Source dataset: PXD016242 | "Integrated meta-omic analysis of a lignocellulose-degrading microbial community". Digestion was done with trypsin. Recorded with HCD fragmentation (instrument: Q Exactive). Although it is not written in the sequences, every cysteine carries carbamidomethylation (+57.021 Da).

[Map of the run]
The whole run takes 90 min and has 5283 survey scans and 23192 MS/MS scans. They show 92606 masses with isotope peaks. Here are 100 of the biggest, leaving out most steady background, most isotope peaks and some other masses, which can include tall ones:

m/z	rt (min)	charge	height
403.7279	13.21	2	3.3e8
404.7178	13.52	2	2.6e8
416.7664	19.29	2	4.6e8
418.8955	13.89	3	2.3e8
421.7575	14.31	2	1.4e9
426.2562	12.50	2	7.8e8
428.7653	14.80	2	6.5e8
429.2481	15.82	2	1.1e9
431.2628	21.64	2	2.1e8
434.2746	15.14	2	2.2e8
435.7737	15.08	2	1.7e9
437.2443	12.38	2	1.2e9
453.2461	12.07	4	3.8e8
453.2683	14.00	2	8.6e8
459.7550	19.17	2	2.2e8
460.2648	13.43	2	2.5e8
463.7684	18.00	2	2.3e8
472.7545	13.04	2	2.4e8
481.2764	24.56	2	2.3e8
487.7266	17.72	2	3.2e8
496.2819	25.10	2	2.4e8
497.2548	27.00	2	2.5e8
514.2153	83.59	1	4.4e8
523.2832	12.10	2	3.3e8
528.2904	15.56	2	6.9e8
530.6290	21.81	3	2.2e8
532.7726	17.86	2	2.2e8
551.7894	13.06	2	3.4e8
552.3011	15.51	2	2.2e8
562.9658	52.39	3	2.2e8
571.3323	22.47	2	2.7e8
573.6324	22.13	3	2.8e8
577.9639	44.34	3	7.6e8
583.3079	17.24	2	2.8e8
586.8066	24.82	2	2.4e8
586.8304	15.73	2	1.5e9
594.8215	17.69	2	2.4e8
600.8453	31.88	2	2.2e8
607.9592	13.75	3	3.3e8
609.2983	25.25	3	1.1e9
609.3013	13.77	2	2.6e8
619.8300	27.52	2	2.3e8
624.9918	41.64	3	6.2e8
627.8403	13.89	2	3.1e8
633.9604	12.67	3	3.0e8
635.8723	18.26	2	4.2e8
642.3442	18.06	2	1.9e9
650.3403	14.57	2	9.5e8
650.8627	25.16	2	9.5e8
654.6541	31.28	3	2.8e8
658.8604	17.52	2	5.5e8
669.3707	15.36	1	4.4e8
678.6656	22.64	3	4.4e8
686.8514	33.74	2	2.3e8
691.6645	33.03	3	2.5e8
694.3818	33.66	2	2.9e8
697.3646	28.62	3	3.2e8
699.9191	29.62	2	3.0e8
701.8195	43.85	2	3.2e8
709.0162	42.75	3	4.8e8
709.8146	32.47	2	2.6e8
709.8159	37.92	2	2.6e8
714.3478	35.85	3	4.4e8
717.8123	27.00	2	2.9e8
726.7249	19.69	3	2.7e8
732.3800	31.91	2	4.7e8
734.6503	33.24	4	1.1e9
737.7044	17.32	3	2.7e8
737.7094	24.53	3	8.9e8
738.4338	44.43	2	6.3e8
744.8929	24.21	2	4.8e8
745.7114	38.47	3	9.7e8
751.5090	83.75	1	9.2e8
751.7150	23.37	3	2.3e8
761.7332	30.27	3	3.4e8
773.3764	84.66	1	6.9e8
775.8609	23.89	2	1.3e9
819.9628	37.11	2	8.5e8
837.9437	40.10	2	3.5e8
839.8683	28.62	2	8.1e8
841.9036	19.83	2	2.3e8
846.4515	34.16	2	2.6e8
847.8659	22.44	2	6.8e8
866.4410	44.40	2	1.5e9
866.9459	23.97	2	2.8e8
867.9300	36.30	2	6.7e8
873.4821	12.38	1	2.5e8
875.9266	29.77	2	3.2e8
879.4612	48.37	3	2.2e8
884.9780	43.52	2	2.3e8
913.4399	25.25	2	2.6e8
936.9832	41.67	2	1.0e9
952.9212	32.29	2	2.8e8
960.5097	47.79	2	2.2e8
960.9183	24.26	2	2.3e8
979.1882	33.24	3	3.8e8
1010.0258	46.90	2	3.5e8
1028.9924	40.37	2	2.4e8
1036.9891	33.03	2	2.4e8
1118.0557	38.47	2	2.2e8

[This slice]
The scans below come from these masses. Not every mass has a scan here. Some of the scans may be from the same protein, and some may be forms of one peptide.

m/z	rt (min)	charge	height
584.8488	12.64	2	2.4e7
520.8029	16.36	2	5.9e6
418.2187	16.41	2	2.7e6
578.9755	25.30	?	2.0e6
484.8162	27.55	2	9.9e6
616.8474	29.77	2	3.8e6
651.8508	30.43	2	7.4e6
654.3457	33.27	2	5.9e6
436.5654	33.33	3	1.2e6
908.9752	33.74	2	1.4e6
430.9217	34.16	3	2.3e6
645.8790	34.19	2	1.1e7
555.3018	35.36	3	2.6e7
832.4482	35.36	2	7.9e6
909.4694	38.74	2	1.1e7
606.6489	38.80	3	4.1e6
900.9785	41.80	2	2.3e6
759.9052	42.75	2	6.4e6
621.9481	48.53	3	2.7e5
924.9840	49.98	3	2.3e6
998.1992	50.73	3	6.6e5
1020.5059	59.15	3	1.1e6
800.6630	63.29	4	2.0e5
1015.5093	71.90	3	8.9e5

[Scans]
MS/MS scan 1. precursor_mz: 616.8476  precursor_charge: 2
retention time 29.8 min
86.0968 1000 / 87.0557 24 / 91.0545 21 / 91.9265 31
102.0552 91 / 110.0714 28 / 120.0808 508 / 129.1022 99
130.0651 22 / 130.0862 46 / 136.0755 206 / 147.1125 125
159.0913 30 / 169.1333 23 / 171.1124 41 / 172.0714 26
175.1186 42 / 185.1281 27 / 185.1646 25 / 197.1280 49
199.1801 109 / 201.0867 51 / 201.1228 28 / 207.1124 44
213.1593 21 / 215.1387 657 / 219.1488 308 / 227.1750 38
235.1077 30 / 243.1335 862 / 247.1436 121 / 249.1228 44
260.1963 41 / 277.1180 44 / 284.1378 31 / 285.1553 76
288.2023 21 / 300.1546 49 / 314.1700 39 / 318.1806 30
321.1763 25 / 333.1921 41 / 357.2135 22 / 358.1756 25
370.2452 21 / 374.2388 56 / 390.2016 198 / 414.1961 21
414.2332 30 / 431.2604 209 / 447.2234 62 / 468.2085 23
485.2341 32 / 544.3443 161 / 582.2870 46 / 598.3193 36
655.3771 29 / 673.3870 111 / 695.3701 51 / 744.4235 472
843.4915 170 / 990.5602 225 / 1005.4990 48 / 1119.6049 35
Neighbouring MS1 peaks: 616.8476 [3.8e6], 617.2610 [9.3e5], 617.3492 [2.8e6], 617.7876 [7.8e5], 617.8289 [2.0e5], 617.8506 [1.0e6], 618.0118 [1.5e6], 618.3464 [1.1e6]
Putative IDs: none found

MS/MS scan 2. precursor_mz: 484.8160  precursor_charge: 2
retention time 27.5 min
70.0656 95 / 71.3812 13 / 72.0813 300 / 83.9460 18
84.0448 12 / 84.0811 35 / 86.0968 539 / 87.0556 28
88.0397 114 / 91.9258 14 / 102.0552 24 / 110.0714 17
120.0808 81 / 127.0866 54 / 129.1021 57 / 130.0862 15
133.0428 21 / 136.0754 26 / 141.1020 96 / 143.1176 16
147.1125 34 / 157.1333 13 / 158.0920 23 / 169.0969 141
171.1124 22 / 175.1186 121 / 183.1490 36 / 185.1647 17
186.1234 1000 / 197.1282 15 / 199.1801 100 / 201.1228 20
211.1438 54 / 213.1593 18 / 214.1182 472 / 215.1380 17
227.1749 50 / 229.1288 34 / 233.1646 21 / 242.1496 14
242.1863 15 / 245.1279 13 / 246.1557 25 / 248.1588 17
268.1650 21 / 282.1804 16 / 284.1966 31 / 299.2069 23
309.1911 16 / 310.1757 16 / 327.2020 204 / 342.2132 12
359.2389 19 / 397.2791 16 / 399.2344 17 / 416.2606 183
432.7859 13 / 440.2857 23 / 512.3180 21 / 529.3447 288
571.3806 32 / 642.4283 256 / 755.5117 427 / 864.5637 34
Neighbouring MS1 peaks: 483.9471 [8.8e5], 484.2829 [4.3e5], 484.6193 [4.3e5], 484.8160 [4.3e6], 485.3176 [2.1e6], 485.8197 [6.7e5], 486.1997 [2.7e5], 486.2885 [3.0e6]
Putative IDs:
1. NVLILGLAR (almost certain, 99%)
Peak identities: {"y1": 175.1186, "y2": 246.1557, "y3": 359.2389, "y4": 416.2606, "y5": 529.3447, "y6": 642.4283, "y7": 755.5117, "b2": 214.1182, "b3": 327.2020, "b4": 440.2857, "y1-NH3": 158.0920, "y2-NH3": 229.1288, "y3-NH3": 342.2132, "y4-NH3": 399.2344, "y5-NH3": 512.3180, "b3-H2O": 309.1911, "b3-NH3": 310.1757, "a1": 87.0556, "a2": 186.1234, "a3": 299.2069, "int(LG-CO)": 143.1176, "int(LG)": 171.1124, "int(VL-CO)": 185.1647, "int(LI-CO)": 199.1801, "int(VL)": 213.1593, "int(LI)": 227.1749, "int(GLA)": 242.1496, "int(ILG)": 284.1966, "int(LILG)": 397.2791, "immonium V": 72.0813, "immonium L/I": 86.0968}

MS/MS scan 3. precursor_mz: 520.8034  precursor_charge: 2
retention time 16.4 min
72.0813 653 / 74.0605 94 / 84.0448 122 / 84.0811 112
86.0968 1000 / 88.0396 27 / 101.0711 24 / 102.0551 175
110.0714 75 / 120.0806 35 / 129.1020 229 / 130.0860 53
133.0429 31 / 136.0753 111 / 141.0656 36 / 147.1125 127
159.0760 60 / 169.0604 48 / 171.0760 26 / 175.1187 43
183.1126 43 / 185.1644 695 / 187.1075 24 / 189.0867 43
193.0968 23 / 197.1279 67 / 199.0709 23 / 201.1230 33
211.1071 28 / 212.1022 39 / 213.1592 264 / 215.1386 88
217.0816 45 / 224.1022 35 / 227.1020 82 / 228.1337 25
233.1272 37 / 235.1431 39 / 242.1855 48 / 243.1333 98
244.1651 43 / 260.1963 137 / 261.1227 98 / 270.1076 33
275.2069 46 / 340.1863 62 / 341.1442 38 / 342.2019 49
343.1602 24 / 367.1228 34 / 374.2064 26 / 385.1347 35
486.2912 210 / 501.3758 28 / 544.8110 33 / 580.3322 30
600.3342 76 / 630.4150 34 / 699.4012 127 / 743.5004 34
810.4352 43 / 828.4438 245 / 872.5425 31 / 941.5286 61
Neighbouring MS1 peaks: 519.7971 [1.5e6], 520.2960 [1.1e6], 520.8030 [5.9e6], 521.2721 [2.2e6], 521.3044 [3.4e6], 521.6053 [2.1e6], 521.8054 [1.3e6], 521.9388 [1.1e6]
Putative IDs:
1. VLEVNPELK (almost certain, 99%)
Peak identities: {"y1": 147.1125, "y2": 260.1963, "y4": 486.2912, "y5": 600.3342, "y6": 699.4012, "y7": 828.4438, "y8": 941.5286, "b2": 213.1592, "b3": 342.2019, "y1-H2O": 129.1020, "y1-NH3": 130.0860, "y2-H2O": 242.1855, "y7-H2O": 810.4352, "a2": 185.1644, "int(NP)": 212.1022, "int(LE-CO)": 215.1386, "int(PE)": 227.1020, "int(LE)": 243.1333, "int(PEL)": 340.1863, "int(NPE)": 341.1442, "int(EVN)": 343.1602, "immonium V": 72.0813, "immonium E-H2O": 84.0448, "immonium K-NH3": 84.0811, "immonium L/I": 86.0968, "immonium E": 102.0551}

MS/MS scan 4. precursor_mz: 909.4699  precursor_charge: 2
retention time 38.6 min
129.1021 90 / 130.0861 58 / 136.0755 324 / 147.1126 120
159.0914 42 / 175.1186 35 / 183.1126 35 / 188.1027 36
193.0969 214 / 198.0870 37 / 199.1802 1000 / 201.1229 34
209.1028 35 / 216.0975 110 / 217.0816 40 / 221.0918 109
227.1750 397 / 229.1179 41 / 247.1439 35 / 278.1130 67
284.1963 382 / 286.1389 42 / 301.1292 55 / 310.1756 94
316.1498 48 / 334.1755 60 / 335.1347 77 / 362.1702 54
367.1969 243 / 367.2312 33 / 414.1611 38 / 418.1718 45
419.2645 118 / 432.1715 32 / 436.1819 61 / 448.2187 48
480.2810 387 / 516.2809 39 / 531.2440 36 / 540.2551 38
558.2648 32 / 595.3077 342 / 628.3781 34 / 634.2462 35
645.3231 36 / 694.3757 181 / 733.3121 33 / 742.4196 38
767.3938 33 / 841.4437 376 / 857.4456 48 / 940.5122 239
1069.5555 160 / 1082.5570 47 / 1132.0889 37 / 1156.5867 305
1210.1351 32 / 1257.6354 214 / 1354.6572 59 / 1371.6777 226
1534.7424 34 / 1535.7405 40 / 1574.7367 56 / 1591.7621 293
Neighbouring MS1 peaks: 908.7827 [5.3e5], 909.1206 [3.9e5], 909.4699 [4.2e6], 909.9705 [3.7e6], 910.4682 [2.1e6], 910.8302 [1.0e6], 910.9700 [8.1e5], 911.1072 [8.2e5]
Putative IDs:
1. IIGYNTSEVFVDLGYK (almost certain, 99%)
Peak identities: {"y1": 147.1126, "y2": 310.1756, "y3": 367.1969, "y4": 480.2810, "y5": 595.3077, "y6": 694.3757, "y7": 841.4437, "y8": 940.5122, "y9": 1069.5555, "y10": 1156.5867, "y11": 1257.6354, "y12": 1371.6777, "y13": 1534.7424, "y14": 1591.7621, "b2": 227.1750, "b3": 284.1963, "y1-H2O": 129.1021, "y1-NH3": 130.0861, "y12-NH3": 1354.6572, "y14-NH3": 1574.7367, "b6-NH3": 645.3231, "a2": 199.1802, "int(NT-CO)": 188.1027, "int(GY-CO)": 193.0969, "int(NT-H2O)": 198.0870, "int(EV-CO)": 201.1229, "int(NT)": 216.0975, "int(SE)": 217.0816, "int(GY)": 221.0918, "int(EV)": 229.1179, "int(VF)": 247.1439, "int(YN)": 278.1130, "int(DLG)": 286.1389, "int(SEV)": 316.1498, "int(IGY)": 334.1755, "int(GYN)": 335.1347, "int(FVD)": 362.1702, "int(NTSE)": 432.1715, "int(GYNT)": 436.1819, "int(IGYN)": 448.2187, "immonium Y": 136.0755, "y13 M+1": 1535.7405}

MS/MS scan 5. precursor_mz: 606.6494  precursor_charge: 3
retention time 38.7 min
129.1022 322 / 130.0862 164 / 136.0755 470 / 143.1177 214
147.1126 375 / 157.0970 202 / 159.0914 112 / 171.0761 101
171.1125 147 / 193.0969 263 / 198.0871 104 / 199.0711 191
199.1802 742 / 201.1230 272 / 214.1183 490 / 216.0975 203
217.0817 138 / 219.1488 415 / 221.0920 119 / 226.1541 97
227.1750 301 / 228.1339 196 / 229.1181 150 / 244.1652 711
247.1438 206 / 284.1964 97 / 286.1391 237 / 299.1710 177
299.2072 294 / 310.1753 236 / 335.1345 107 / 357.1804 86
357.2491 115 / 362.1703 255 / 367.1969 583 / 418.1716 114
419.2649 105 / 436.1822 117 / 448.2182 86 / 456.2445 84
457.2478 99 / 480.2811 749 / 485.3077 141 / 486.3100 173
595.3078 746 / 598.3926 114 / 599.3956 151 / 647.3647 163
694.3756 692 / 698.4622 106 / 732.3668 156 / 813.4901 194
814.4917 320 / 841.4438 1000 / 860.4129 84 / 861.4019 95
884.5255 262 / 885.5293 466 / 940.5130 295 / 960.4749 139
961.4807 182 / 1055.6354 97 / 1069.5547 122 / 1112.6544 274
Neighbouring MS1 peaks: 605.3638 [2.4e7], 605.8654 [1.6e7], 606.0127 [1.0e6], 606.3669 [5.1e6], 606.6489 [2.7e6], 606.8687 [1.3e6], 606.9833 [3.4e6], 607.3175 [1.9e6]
The same neutral mass as scan 4, in a different charge state and at about the same time. Shared peaks include that scan's y2, y3, y4, y5, y6, y7, y8 and y9.
Putative IDs:
1. IIGYNTSEVFVDLGYK (almost certain, 99%)
Peak identities: {"y1": 147.1126, "y2": 310.1753, "y3": 367.1969, "y4": 480.2811, "y5": 595.3078, "y6": 694.3756, "y7": 841.4438, "y8": 940.5130, "y9": 1069.5547, "b2": 227.1750, "b3": 284.1964, "y1-H2O": 129.1022, "y1-NH3": 130.0862, "b8-H2O": 860.4129, "b8-NH3": 861.4019, "a2": 199.1802, "int(IG-CO)": 143.1177, "int(IG)": 171.1125, "int(GY-CO)": 193.0969, "int(NT-H2O)": 198.0871, "int(SE-H2O)": 199.0711, "int(EV-CO)": 201.1230, "int(NT)": 216.0975, "int(SE)": 217.0817, "int(VF-CO)": 219.1488, "int(GY)": 221.0920, "int(EV)": 229.1181, "int(VF)": 247.1438, "int(DLG)": 286.1391, "int(GYN)": 335.1345, "int(FVD)": 362.1703, "int(GYNT)": 436.1822, "int(IGYN)": 448.2182, "immonium Y": 136.0755}
Further peaks fit a co-eluting peptide: VGGLADVLGALPK, charge 2, m/z 605.36; its peaks: b2 157.0970, b3 214.1183, y2 244.1652, y3 357.2491, y5 485.3077, y6 598.3926

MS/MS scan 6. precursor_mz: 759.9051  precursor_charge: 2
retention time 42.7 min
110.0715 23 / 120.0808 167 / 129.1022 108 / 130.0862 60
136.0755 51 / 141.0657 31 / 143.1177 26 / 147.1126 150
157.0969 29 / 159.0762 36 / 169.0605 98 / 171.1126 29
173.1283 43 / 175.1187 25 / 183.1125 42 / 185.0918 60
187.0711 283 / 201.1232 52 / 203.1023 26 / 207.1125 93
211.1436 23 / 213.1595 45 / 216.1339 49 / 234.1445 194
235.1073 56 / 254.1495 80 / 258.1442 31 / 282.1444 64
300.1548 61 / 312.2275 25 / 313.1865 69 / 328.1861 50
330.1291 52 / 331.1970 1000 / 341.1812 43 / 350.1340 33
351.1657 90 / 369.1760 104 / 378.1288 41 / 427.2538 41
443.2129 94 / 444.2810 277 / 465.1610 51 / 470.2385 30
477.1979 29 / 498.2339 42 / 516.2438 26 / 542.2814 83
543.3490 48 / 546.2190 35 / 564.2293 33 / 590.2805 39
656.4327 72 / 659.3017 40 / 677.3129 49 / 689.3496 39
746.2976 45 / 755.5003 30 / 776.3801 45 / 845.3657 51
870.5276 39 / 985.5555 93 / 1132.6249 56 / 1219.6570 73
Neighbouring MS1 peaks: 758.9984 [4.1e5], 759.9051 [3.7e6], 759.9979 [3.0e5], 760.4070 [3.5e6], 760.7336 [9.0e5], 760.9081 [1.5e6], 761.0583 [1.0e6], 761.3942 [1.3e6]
Putative IDs:
1. EGLSFDDVLVIPSK (almost certain, 99%)
Peak identities: {"y1": 147.1126, "y2": 234.1445, "y3": 331.1970, "y4": 444.2810, "y5": 543.3490, "y6": 656.4327, "y7": 755.5003, "y8": 870.5276, "y9": 985.5555, "y10": 1132.6249, "y11": 1219.6570, "b2": 187.0711, "b3": 300.1548, "y1-H2O": 129.1022, "y1-NH3": 130.0862, "y2-H2O": 216.1339, "y3-H2O": 313.1865, "y4-NH3": 427.2538, "b2-H2O": 169.0605, "b3-H2O": 282.1444, "b4-H2O": 369.1760, "b5-H2O": 516.2438, "b7-H2O": 746.2976, "b8-H2O": 845.3657, "a2": 159.0762, "int(GL-CO)": 143.1177, "int(PS-CO)": 157.0969, "int(GL)": 171.1126, "int(LS-CO)": 173.1283, "int(LS-H2O)": 183.1125, "int(PS)": 185.0918, "int(LS)": 201.1232, "int(SF-CO)": 207.1125, "int(IP)": 211.1436, "int(VL)": 213.1595, "int(SF)": 235.1073, "int(GLS)": 258.1442, "int(VLV)": 312.2275, "int(DVL)": 328.1861, "int(DDV)": 330.1291, "int(SFD)": 350.1340, "int(FDD)": 378.1288, "int(DDVL)": 443.2129, "int(SFDD)": 465.1610, "int(FDDV)": 477.1979, "immonium F": 120.0808}

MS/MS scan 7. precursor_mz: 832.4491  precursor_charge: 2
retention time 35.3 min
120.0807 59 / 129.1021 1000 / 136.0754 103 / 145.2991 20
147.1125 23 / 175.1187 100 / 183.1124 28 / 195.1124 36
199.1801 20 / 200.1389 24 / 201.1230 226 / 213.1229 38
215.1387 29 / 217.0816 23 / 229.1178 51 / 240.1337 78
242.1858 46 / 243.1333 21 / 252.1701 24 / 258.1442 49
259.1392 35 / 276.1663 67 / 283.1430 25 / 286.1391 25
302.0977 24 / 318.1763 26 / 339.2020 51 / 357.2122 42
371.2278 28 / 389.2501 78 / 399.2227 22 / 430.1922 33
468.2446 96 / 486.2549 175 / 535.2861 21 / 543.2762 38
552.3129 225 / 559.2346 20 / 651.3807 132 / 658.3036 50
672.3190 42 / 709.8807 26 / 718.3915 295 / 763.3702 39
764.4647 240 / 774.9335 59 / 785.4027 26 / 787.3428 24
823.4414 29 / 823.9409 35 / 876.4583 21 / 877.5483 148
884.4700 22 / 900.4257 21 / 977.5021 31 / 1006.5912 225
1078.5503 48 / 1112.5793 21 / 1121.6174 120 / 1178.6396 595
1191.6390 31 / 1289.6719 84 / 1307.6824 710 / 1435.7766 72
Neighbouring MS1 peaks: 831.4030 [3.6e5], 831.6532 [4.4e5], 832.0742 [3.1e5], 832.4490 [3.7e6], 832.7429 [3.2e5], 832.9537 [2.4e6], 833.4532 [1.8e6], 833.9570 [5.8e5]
Putative IDs:
1. DLKEGDEILVYITR (almost certain, 99%)
Peak identities: {"y1": 175.1187, "y2": 276.1663, "y3": 389.2501, "y4": 552.3129, "y5": 651.3807, "y6": 764.4647, "y7": 877.5483, "y8": 1006.5912, "y9": 1121.6174, "y10": 1178.6396, "y11": 1307.6824, "y12": 1435.7766, "y12++": 718.3915, "y13++": 774.9335, "b2": 229.1178, "b3": 357.2122, "b4": 486.2549, "b5": 543.2762, "b6": 658.3036, "b7": 787.3428, "b8": 900.4257, "b10": 1112.5793, "y2-NH3": 259.1392, "y4-NH3": 535.2861, "y11-H2O": 1289.6719, "y12-NH3++": 709.8807, "b3-H2O": 339.2020, "b4-H2O": 468.2446, "a2": 201.1230, "p-H2O++": 823.4414, "p-NH3++": 823.9409, "int(IT)": 215.1387, "int(KE-H2O)": 240.1337, "int(LK)": 242.1858, "int(EI)": 243.1333, "int(KE)": 258.1442, "int(EGD)": 302.0977, "int(LKE)": 371.2278, "int(KEGD)": 430.1922, "immonium Y": 136.0754}

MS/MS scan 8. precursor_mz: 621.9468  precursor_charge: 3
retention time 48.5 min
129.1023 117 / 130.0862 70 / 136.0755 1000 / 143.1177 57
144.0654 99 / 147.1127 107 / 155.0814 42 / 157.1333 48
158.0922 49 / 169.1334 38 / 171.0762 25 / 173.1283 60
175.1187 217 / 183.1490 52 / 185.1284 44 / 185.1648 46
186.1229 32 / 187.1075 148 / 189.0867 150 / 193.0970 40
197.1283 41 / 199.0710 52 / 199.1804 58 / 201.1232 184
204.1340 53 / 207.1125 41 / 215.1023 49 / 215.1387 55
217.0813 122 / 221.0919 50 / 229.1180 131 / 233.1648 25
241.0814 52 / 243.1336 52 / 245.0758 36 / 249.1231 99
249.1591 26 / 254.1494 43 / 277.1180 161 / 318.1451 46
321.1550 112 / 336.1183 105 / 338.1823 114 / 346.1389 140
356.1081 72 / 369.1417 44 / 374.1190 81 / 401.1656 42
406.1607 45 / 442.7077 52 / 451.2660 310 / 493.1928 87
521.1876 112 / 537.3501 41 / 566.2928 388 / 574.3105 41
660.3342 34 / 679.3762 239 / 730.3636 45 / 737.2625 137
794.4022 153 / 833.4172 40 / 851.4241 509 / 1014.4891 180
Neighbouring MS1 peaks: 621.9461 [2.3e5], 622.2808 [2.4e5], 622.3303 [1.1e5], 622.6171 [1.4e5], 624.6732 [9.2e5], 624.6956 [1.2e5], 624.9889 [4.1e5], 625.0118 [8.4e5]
Putative IDs: no peptide assigned

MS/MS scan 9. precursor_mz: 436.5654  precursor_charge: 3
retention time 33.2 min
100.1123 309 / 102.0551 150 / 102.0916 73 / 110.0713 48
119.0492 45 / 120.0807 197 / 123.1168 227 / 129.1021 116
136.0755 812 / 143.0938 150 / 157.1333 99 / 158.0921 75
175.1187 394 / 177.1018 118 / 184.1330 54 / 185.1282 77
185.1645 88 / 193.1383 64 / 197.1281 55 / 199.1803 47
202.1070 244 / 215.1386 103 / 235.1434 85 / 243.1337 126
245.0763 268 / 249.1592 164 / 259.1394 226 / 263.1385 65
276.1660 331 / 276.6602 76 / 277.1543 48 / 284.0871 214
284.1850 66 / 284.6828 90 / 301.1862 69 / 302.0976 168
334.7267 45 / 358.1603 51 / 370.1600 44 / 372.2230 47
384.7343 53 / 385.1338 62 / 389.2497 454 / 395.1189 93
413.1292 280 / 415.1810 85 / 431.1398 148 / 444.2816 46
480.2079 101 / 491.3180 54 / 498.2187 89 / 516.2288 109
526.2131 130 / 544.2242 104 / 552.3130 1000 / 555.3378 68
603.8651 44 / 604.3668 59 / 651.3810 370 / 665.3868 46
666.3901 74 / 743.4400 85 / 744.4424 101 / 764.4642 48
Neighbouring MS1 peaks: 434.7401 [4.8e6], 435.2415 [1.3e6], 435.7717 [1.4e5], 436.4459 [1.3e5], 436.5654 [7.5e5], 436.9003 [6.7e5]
Relative to scan 7, this peptide measures about 356.21 Da lighter. The peaks in common include that scan's y1, y2, y3, y4, y5 and y6. Moved by the same mass: that scan's b6 to 302.0976 (b3 here), b7 to 431.1398 (b4 here), b8 to 544.2242 (b5 here).
Putative IDs:
1. EGDEILVYITR (almost certain, 99%)
Peak identities: {"y1": 175.1187, "y2": 276.1660, "y3": 389.2497, "y4": 552.3130, "y4++": 276.6602, "y5": 651.3810, "y6": 764.4642, "b3": 302.0976, "b4": 431.1398, "b5": 544.2242, "y1-NH3": 158.0921, "y2-NH3": 259.1394, "y3-NH3": 372.2230, "b3-H2O": 284.0871, "b4-H2O": 413.1292, "b5-H2O": 526.2131, "a1": 102.0551, "a5": 516.2288, "int(IT-H2O)": 197.1281, "int(IT)": 215.1386, "int(VY-CO)": 235.1434, "int(EI)": 243.1337, "int(DE)": 245.0763, "int(YI-CO)": 249.1592, "int(VY)": 263.1385, "int(YI)": 277.1543, "int(DEI)": 358.1603, "int(GDEI)": 415.1810, "immonium Y": 136.0755}

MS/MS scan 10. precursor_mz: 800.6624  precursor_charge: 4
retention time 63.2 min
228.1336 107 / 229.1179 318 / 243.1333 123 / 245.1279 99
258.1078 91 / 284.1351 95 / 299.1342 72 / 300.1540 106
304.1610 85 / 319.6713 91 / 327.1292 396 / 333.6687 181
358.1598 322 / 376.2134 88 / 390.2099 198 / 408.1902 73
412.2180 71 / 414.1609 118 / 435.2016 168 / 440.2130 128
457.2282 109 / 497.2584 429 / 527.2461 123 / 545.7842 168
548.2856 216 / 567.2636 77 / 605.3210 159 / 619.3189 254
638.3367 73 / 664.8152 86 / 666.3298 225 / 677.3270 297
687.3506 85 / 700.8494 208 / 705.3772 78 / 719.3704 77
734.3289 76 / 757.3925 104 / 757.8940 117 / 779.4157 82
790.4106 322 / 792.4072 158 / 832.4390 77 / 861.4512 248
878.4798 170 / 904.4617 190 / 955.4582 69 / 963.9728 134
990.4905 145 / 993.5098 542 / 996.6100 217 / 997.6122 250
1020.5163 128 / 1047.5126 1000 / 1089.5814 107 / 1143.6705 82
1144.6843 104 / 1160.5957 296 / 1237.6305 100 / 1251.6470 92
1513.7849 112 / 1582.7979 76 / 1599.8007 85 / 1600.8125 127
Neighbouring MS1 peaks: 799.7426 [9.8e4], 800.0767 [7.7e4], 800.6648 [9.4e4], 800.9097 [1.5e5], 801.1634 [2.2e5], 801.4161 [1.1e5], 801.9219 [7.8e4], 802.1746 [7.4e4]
Putative IDs:
1. RSEHGVIVDPFYLSPENLIGDALELMER (highly likely, 90%)
Peak identities: {"y2": 304.1610, "y3": 435.2016, "y4": 548.2856, "y5": 677.3270, "y6": 790.4106, "y7": 861.4512, "y12++": 687.3506, "y14": 1599.8007, "b5": 567.2636, "b5++": 284.1351, "b6": 666.3298, "b6++": 333.6687, "b7": 779.4157, "b7++": 390.2099, "b8": 878.4798, "b9": 993.5098, "b9++": 497.2584, "b10++": 545.7842, "b11": 1237.6305, "b11++": 619.3189, "b12++": 700.8494, "b13": 1513.7849, "b13++": 757.3925, "b14": 1600.8125, "b14-H2O": 1582.7979, "a6": 638.3367, "int(NL)": 228.1336, "int(LE)": 243.1333, "int(PF)": 245.1279, "int(DAL)": 300.1540, "int(PFY)": 408.1902, "b13++ M+1": 757.8940}

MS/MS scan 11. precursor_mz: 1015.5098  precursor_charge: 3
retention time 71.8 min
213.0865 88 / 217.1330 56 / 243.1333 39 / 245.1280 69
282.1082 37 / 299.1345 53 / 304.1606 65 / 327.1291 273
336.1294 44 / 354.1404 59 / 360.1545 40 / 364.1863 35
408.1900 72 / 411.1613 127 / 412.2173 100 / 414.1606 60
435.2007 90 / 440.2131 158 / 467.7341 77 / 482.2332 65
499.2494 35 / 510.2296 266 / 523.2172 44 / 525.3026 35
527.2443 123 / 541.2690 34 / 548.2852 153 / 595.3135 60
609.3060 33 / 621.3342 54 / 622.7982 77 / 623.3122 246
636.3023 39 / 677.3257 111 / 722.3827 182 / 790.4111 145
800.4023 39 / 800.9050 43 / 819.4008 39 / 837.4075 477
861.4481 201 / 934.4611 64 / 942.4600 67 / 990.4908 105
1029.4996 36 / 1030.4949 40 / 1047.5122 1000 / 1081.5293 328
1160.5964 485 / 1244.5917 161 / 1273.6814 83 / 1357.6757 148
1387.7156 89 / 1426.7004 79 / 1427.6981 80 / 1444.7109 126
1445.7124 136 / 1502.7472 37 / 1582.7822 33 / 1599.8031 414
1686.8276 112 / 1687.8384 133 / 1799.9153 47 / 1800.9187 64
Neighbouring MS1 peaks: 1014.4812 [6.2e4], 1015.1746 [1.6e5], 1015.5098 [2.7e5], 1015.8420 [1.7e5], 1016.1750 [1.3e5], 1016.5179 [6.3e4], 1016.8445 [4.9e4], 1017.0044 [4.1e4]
Putative IDs:
1. SEHGVIVDPFYLSPENLIGDALELMER at M+1 (almost certain, 99%)
Peak identities: {"y2": 304.1606, "y3": 435.2007, "y4": 548.2852, "y5": 677.3257, "y6": 790.4111, "y7": 861.4481, "y13": 1502.7472, "y14": 1599.8031, "y14++": 800.4023, "y15": 1686.8276, "y16": 1799.9153, "b3": 354.1404, "b4": 411.1613, "b5": 510.2296, "b6": 623.3122, "b7": 722.3827, "b8": 837.4075, "b9": 934.4611, "b9++": 467.7341, "b10": 1081.5293, "b10++": 541.2690, "b11": 1244.5917, "b11++": 622.7982, "b12": 1357.6757, "b13": 1444.7109, "y11-H2O++": 621.3342, "y14-NH3": 1582.7822, "b3-H2O": 336.1294, "b8-H2O": 819.4008, "b13-H2O": 1426.7004, "a5": 482.2332, "int(DP)": 213.0865, "int(PF-CO)": 217.1330, "int(LE)": 243.1333, "int(PF)": 245.1280, "int(DPF)": 360.1545, "int(YLS)": 364.1863, "int(PFY)": 408.1900, "int(DPFY)": 523.2172, "y14++ M+1": 800.9050, "b13-H2O M+1": 1427.6981, "b13 M+1": 1445.7124, "y15 M+1": 1687.8384, "y16 M+1": 1800.9187}

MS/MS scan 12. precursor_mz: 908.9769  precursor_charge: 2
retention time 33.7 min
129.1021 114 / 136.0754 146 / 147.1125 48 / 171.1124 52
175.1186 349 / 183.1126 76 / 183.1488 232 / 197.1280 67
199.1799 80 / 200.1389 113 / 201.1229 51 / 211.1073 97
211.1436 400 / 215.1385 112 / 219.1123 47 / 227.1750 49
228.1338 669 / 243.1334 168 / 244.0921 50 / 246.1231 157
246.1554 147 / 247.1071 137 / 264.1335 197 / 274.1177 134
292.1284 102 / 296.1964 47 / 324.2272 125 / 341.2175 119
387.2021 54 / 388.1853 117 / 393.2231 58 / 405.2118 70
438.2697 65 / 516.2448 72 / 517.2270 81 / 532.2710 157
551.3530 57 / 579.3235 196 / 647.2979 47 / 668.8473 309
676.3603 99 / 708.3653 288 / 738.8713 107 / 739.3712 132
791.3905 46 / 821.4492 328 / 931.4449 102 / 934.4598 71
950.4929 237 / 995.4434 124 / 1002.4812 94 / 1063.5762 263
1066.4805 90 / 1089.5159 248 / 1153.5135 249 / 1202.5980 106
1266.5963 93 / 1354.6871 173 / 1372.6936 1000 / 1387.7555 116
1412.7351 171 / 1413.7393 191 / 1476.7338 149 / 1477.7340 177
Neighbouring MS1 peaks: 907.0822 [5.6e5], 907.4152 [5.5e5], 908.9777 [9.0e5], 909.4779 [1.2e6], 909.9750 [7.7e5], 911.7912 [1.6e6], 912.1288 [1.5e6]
Putative IDs:
1. LNIPIISAGM(ox)DTVTEAR (almost certain, 99%)
Peak identities: {"y1": 175.1186, "y2": 246.1554, "y6": 676.3603, "y7": 791.3905, "y9": 995.4434, "y10": 1066.4805, "y11": 1153.5135, "y12": 1266.5963, "y14": 1476.7338, "y14++": 738.8713, "b2": 228.1338, "b3": 341.2175, "b4": 438.2697, "b5": 551.3530, "y9-CH4SO": 931.4449, "y10-CH4SO": 1002.4812, "y11-CH4SO": 1089.5159, "y12-CH4SO": 1202.5980, "y14-CH4SO": 1412.7351, "b2-NH3": 211.1073, "a2": 200.1389, "int(IPI)": 324.2272, "y14++ M+1": 739.3712, "y14-CH4SO M+1": 1413.7393, "y14 M+1": 1477.7340}

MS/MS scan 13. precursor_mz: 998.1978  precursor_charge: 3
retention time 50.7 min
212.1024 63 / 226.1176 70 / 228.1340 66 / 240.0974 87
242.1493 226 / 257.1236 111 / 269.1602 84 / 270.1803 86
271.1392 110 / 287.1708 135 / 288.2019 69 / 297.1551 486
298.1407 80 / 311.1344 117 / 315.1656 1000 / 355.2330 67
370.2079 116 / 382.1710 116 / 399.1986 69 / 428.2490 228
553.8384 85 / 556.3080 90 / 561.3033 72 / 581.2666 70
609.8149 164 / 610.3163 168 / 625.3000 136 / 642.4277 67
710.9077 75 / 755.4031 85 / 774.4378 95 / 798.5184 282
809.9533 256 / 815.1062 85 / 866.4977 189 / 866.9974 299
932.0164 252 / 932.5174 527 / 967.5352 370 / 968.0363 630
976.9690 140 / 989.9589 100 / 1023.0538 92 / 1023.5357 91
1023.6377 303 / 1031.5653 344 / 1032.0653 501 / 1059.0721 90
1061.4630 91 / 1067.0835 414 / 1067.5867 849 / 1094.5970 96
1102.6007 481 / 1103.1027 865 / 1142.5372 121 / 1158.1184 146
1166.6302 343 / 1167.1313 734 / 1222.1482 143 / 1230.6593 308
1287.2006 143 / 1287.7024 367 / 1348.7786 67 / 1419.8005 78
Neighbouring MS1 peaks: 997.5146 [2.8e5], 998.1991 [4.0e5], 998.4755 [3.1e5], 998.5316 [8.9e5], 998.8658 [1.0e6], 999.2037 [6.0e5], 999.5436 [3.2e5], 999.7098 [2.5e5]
Putative IDs: unidentified

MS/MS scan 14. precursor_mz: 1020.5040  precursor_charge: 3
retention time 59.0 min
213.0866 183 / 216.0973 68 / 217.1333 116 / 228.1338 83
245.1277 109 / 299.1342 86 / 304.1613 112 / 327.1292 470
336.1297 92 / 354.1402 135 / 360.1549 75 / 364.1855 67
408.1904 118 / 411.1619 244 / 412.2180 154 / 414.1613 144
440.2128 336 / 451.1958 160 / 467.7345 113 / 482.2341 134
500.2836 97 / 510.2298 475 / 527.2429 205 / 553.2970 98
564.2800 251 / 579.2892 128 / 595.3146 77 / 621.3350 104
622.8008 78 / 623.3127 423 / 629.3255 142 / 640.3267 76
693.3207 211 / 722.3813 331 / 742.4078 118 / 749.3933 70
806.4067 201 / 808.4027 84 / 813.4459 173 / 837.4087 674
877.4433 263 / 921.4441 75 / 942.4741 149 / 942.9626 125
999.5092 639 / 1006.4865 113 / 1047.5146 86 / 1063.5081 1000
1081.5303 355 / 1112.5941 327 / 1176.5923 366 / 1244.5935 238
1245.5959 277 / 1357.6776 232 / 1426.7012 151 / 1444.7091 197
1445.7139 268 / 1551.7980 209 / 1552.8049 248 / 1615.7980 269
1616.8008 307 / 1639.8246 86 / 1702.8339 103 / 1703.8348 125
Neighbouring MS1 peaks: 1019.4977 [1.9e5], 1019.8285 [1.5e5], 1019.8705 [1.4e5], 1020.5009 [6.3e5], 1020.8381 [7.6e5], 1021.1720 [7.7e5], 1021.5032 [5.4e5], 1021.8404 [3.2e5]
Putative IDs:
1. SEHGVIVDPFYLSPENLIGDALELM(ox)ER (almost certain, 99%)
Peak identities: {"y2": 304.1613, "y3": 451.1958, "y4": 564.2800, "y5": 693.3207, "y6": 806.4067, "y7": 877.4433, "y14": 1615.7980, "y14++": 808.4027, "y15": 1702.8339, "b3": 354.1402, "b4": 411.1619, "b5": 510.2298, "b6": 623.3127, "b7": 722.3813, "b8": 837.4087, "b9++": 467.7345, "b10": 1081.5303, "b11": 1244.5935, "b11++": 622.8008, "b12": 1357.6776, "b13": 1444.7091, "y4-CH4SO": 500.2836, "y6-CH4SO": 742.4078, "y7-CH4SO": 813.4459, "y11-H2O++": 629.3255, "y14-CH4SO": 1551.7980, "b3-H2O": 336.1297, "b13-H2O": 1426.7012, "a5": 482.2341, "a6": 595.3146, "int(DP)": 213.0866, "int(PF-CO)": 217.1333, "int(NL)": 228.1338, "int(PF)": 245.1277, "int(DPF)": 360.1549, "int(YLS)": 364.1855, "int(PFY)": 408.1904, "b11 M+1": 1245.5959, "b13 M+1": 1445.7139, "y14-CH4SO M+1": 1552.8049, "y14 M+1": 1616.8008, "y15 M+1": 1703.8348}

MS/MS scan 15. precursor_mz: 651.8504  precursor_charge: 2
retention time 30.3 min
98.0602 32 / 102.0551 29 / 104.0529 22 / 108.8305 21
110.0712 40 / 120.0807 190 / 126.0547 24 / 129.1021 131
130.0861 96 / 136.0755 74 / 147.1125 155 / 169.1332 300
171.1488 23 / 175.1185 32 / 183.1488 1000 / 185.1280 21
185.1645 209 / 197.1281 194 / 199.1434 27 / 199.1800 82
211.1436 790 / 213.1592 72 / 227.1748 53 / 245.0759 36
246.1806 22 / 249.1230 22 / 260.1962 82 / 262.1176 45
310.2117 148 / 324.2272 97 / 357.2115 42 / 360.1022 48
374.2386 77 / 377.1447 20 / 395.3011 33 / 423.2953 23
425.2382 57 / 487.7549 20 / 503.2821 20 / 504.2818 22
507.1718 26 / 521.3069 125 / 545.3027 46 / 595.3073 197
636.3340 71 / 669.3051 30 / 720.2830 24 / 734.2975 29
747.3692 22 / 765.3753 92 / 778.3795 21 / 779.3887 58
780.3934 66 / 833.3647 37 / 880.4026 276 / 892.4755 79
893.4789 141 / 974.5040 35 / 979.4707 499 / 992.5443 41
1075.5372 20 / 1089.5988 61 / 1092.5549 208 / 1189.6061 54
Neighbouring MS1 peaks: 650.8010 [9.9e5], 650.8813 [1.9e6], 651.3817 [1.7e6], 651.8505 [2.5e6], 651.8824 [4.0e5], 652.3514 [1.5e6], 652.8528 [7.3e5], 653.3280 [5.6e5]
Putative IDs:
1. LPIVDEDFNLK (almost certain, 99%)
Peak identities: {"y1": 147.1125, "y2": 260.1962, "y3": 374.2386, "y4": 521.3069, "y5": 636.3340, "y6": 765.3753, "y7": 880.4026, "y8": 979.4707, "y9": 1092.5549, "y10": 1189.6061, "y10++": 595.3073, "b2": 211.1436, "b3": 324.2272, "b4": 423.2953, "y1-H2O": 129.1021, "y1-NH3": 130.0861, "y3-NH3": 357.2115, "y4-NH3": 504.2818, "y6-H2O": 747.3692, "y9-NH3": 1075.5372, "a2": 183.1488, "a4": 395.3011, "int(IV-CO)": 185.1645, "int(IV)": 213.1592, "int(DE)": 245.0759, "int(FN)": 262.1176, "int(PIV)": 310.2117, "int(DED)": 360.1022, "int(DFN)": 377.1447, "int(PIVD)": 425.2382, "int(DEDF)": 507.1718, "int(PIVDED)": 669.3051, "immonium E": 102.0551, "immonium F": 120.0807}

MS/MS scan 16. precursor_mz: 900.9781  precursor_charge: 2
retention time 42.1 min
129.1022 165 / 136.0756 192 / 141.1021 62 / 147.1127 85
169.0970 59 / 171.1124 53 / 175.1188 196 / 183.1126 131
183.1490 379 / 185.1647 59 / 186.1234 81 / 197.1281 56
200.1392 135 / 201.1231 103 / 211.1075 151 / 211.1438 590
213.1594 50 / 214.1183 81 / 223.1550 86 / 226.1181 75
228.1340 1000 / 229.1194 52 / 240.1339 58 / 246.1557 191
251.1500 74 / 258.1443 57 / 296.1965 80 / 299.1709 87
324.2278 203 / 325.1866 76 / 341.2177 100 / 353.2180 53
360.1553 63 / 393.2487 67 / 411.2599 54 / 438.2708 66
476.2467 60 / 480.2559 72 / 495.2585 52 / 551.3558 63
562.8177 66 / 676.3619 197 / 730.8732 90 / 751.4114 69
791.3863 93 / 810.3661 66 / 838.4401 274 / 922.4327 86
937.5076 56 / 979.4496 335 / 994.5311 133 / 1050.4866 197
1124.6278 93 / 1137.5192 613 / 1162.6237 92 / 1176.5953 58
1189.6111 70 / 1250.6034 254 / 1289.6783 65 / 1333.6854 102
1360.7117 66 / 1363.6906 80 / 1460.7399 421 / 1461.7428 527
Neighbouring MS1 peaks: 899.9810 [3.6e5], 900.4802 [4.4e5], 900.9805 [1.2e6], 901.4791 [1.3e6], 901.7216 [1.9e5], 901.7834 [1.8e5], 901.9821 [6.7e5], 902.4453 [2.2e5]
Relative to scan 12, this peptide measures about 16.00 Da lighter. The peaks in common include that scan's b2, b3, b4, b5, y1, y2, y6 and y7. Shifted by that mass: scan 12's y9 to 979.4496, y10 to 1050.4866, y11 to 1137.5192, y12 to 1250.6034, y14 to 1460.7399.
Putative IDs:
1. LNIPIISAGMDTVTEAR (almost certain, 99%)
Peak identities: {"y1": 175.1188, "y2": 246.1557, "y4": 476.2467, "y6": 676.3619, "y7": 791.3863, "y8": 922.4327, "y9": 979.4496, "y10": 1050.4866, "y11": 1137.5192, "y12": 1250.6034, "y13": 1363.6906, "y14": 1460.7399, "y14++": 730.8732, "b2": 228.1340, "b3": 341.2177, "b4": 438.2708, "b5": 551.3558, "b2-NH3": 211.1075, "a2": 200.1392, "int(IS-H2O)": 183.1126, "int(IP-CO)": 183.1490, "int(IS)": 201.1231, "int(IP)": 211.1438, "int(IPI)": 324.2278, "int(NIP)": 325.1866, "int(PIIS)": 411.2599, "y14 M+1": 1461.7428}

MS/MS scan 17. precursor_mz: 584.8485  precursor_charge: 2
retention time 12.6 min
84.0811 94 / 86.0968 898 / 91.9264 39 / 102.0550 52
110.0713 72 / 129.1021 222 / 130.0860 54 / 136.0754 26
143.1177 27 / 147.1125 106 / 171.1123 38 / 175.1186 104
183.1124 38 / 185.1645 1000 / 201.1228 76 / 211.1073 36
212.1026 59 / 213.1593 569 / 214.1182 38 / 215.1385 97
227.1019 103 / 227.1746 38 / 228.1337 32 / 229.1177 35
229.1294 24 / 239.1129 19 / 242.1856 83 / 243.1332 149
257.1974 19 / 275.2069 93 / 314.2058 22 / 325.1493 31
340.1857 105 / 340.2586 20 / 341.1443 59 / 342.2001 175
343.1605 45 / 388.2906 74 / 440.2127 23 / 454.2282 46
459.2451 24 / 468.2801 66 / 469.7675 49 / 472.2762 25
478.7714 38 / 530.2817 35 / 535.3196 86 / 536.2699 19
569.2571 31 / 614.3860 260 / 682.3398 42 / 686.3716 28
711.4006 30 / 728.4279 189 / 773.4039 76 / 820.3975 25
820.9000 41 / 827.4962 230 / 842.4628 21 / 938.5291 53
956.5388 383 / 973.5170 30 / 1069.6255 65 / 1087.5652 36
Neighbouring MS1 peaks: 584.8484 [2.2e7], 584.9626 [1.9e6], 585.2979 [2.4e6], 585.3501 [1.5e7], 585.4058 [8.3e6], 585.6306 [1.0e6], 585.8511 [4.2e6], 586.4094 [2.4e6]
Against scan 3, the neutral mass is about 128.09 Da heavier. The peaks in common include scan 3's b2, b3 and y1. Moved by the same mass: scan 3's y2 to 388.2906 (y3 here), y4 to 614.3860 (y5 here), y5 to 728.4279 (y6 here), y6 to 827.4962 (y7 here), y7 to 956.5388 (y8 here).
Putative IDs:
1. VLEVNPELKK (almost certain, 99%)
Peak identities: {"y1": 147.1125, "y2": 275.2069, "y3": 388.2906, "y5": 614.3860, "y6": 728.4279, "y7": 827.4962, "y8": 956.5388, "y8++": 478.7714, "y9": 1069.6255, "y9++": 535.3196, "b2": 213.1593, "b3": 342.2001, "y1-H2O": 129.1021, "y1-NH3": 130.0860, "y2-H2O": 257.1974, "y6-NH3": 711.4006, "y8-H2O": 938.5291, "y8-H2O++": 469.7675, "a2": 185.1645, "a3": 314.2058, "int(EV-CO)": 201.1228, "int(EV-H2O)": 211.1073, "int(NP)": 212.1026, "int(VN)": 214.1182, "int(LE-CO)": 215.1385, "int(PE)": 227.1019, "int(EV)": 229.1177, "int(LK)": 242.1856, "int(LE)": 243.1332, "int(EVN-H2O)": 325.1493, "int(PEL)": 340.1857, "int(NPE)": 341.1443, "int(EVN)": 343.1605, "int(EVNP)": 440.2127, "int(NPEL)": 454.2282, "int(PELK)": 468.2801, "immonium K-NH3": 84.0811, "immonium L/I": 86.0968, "immonium E": 102.0550}
Further peaks fit a co-eluting peptide: LGGAETHNSISGVAHFR, charge 3, m/z 584.96; its peaks: b2 171.1123, y1 175.1186, b3 228.1337, y3 459.2451, y4 530.2817, y6 686.3716, y7 773.4039, y9 973.5170, y10 1087.5652

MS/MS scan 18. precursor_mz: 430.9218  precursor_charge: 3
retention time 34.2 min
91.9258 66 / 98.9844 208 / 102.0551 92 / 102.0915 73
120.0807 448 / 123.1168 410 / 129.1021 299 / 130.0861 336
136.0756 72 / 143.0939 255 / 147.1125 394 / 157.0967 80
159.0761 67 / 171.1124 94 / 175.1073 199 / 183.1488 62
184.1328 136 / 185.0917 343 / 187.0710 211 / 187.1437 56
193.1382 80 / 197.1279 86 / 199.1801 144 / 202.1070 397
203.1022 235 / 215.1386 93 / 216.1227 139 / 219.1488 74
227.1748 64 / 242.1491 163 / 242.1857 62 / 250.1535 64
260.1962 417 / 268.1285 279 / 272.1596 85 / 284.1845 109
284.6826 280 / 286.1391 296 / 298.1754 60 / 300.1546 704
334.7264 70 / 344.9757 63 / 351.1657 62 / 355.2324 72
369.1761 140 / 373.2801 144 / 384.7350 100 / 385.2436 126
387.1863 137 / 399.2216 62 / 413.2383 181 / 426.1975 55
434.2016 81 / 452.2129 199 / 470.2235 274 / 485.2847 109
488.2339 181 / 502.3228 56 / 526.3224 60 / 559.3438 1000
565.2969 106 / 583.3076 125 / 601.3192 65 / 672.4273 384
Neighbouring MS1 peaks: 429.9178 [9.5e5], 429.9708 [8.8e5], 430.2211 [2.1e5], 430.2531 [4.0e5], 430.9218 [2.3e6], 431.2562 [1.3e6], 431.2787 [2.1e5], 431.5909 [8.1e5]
Putative IDs:
1. TTTTTLIGEILK (almost certain, 99%)
Peak identities: {"y1": 147.1125, "y2": 260.1962, "y3": 373.2801, "y3++": 187.1437, "y4": 502.3228, "y5": 559.3438, "y6": 672.4273, "b2": 203.1022, "y1-H2O": 129.1021, "y1-NH3": 130.0861, "y2-H2O": 242.1857, "b2-H2O": 185.0917, "b3-H2O": 286.1391, "b4-H2O": 387.1863, "b5-H2O": 488.2339, "b6-H2O": 601.3192, "a2": 175.1073, "int(IGE)": 300.1546, "int(TLIG)": 385.2436, "int(LIGE)": 413.2383, "immonium E": 102.0551}

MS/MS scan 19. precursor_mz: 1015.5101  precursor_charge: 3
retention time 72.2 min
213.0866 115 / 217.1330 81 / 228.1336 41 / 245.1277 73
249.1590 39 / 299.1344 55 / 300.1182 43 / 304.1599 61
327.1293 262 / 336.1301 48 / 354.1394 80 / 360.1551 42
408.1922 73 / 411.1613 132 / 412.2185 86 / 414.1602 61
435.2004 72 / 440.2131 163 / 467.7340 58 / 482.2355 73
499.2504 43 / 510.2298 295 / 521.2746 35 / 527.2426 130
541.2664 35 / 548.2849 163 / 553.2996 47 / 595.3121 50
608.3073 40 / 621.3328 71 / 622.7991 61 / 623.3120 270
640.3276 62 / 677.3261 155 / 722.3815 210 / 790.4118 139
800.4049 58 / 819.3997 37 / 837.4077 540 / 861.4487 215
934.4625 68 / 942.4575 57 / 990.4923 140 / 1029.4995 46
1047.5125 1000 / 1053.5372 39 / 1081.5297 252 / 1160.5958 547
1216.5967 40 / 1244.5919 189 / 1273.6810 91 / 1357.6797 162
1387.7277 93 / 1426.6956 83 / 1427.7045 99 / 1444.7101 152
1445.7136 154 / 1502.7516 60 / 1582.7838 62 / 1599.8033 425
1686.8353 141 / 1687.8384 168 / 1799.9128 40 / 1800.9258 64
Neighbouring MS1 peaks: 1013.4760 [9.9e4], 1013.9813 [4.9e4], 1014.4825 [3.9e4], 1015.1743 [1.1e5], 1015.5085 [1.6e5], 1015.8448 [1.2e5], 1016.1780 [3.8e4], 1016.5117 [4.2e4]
Putative IDs:
1. SEHGVIVDPFYLSPENLIGDALELMER at M+1 (almost certain, 99%)
Peak identities: {"y2": 304.1599, "y3": 435.2004, "y4": 548.2849, "y5": 677.3261, "y6": 790.4118, "y7": 861.4487, "y13": 1502.7516, "y14": 1599.8033, "y14++": 800.4049, "y15": 1686.8353, "y16": 1799.9128, "b3": 354.1394, "b4": 411.1613, "b5": 510.2298, "b6": 623.3120, "b7": 722.3815, "b8": 837.4077, "b9": 934.4625, "b9++": 467.7340, "b10": 1081.5297, "b10++": 541.2664, "b11": 1244.5919, "b11++": 622.7991, "b12": 1357.6797, "b13": 1444.7101, "y11-H2O++": 621.3328, "y14-NH3": 1582.7838, "b3-H2O": 336.1301, "b8-H2O": 819.3997, "b13-H2O": 1426.6956, "a5": 482.2355, "a10": 1053.5372, "a11": 1216.5967, "int(DP)": 213.0866, "int(PF-CO)": 217.1330, "int(NL)": 228.1336, "int(PF)": 245.1277, "int(DPF)": 360.1551, "int(PFY)": 408.1922, "int(PFYL)": 521.2746, "int(PFYLS)": 608.3073, "b13-H2O M+1": 1427.7045, "b13 M+1": 1445.7136, "y15 M+1": 1687.8384, "y16 M+1": 1800.9258}

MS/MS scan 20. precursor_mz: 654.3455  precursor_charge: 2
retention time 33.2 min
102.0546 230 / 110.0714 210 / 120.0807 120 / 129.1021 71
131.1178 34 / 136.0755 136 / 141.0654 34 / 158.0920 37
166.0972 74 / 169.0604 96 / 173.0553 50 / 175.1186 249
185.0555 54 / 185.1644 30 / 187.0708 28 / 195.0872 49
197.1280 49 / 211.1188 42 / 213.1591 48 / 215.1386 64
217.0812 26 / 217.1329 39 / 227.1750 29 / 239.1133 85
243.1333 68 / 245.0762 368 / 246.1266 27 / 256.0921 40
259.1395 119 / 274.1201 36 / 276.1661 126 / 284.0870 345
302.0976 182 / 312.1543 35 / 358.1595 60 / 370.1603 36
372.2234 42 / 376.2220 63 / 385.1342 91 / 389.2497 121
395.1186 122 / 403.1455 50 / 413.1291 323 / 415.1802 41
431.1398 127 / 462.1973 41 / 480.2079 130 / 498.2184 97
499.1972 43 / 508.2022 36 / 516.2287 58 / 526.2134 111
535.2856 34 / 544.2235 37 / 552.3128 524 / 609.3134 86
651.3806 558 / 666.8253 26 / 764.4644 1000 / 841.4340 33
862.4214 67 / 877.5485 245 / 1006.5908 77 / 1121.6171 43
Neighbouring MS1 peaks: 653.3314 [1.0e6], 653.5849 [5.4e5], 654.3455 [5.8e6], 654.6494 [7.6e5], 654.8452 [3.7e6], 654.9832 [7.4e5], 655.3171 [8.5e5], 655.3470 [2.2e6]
The same neutral mass as scan 9, in a different charge state and at about the same time. Shared peaks include that scan's b4, b5, y1, y2, y3, y4, y5 and y6.
Putative IDs:
1. EGDEILVYITR (almost certain, 99%)
Peak identities: {"y1": 175.1186, "y2": 276.1661, "y3": 389.2497, "y4": 552.3128, "y5": 651.3806, "y6": 764.4644, "y7": 877.5485, "y8": 1006.5908, "y9": 1121.6171, "b2": 187.0708, "b3": 302.0976, "b4": 431.1398, "b5": 544.2235, "y1-NH3": 158.0920, "y2-NH3": 259.1395, "y3-NH3": 372.2234, "y4-NH3": 535.2856, "b2-H2O": 169.0604, "b3-H2O": 284.0870, "b4-H2O": 413.1291, "b5-H2O": 526.2134, "a1": 102.0546, "a4": 403.1455, "a5": 516.2287, "int(GD)": 173.0553, "int(LV-CO)": 185.1644, "int(IT-H2O)": 197.1280, "int(LV)": 213.1591, "int(IT)": 215.1386, "int(DE-CO)": 217.0812, "int(IL)": 227.1750, "int(EI)": 243.1333, "int(DE)": 245.0762, "int(DEI)": 358.1595, "int(LVY)": 376.2220, "int(GDEI)": 415.1802, "immonium Y": 136.0755}

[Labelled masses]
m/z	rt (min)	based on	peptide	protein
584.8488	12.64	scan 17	VLEVNPELKK	ispH
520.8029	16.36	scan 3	VLEVNPELK	ispH
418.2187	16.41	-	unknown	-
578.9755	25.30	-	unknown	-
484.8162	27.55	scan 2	NVLILGLAR	murD
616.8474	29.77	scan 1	unknown	-
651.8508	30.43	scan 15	LPIVDEDFNLK	guaB
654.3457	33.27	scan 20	EGDEILVYITR	ispH
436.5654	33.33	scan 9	EGDEILVYITR	ispH
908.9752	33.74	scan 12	LNIPIISAGM(ox)DTVTEAR	guaB
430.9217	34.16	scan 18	TTTTTLIGEILK	murD
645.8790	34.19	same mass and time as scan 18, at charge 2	TTTTTLIGEILK	murD
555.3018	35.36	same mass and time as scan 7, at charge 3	DLKEGDEILVYITR	ispH
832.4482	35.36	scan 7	DLKEGDEILVYITR	ispH
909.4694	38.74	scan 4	IIGYNTSEVFVDLGYK	ispH
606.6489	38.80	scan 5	IIGYNTSEVFVDLGYK	ispH
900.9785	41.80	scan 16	LNIPIISAGMDTVTEAR	guaB
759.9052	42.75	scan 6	EGLSFDDVLVIPSK	guaB
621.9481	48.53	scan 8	unknown	-
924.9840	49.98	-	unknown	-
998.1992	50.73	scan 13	unknown	-
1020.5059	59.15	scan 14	SEHGVIVDPFYLSPENLIGDALELM(ox)ER	guaB
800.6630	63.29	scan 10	RSEHGVIVDPFYLSPENLIGDALELMER	guaB
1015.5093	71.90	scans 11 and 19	SEHGVIVDPFYLSPENLIGDALELMER at M+1	guaB

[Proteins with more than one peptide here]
- Scans 2 and 18: 2 peptides of UDP-N-acetylmuramoylalanine--D-glutamate ligase (murD, F4LT15, Tepidanaerobacter acetatoxydans). These scans cover residues 24-32 and 136-147 of its 468 residues.
- Scans 3, 4, 5, 7, 9, 17 and 20: 5 peptides of 4-hydroxy-3-methylbut-2-enyl diphosphate reductase (ispH, L7VNY7, Thermoclostridium stercorarium). These scans cover residues 314-329, 350-363 and 620-629 of its 678 residues.
- Scans 6, 10, 11, 12, 14, 15, 16 and 19: 5 peptides of Inosine-5'-monophosphate dehydrogenase (guaB, F4LRW9, Tepidanaerobacter acetatoxydans). These scans cover residues 7-20, 40-56, 88-115 and 181-191 of its 482 residues.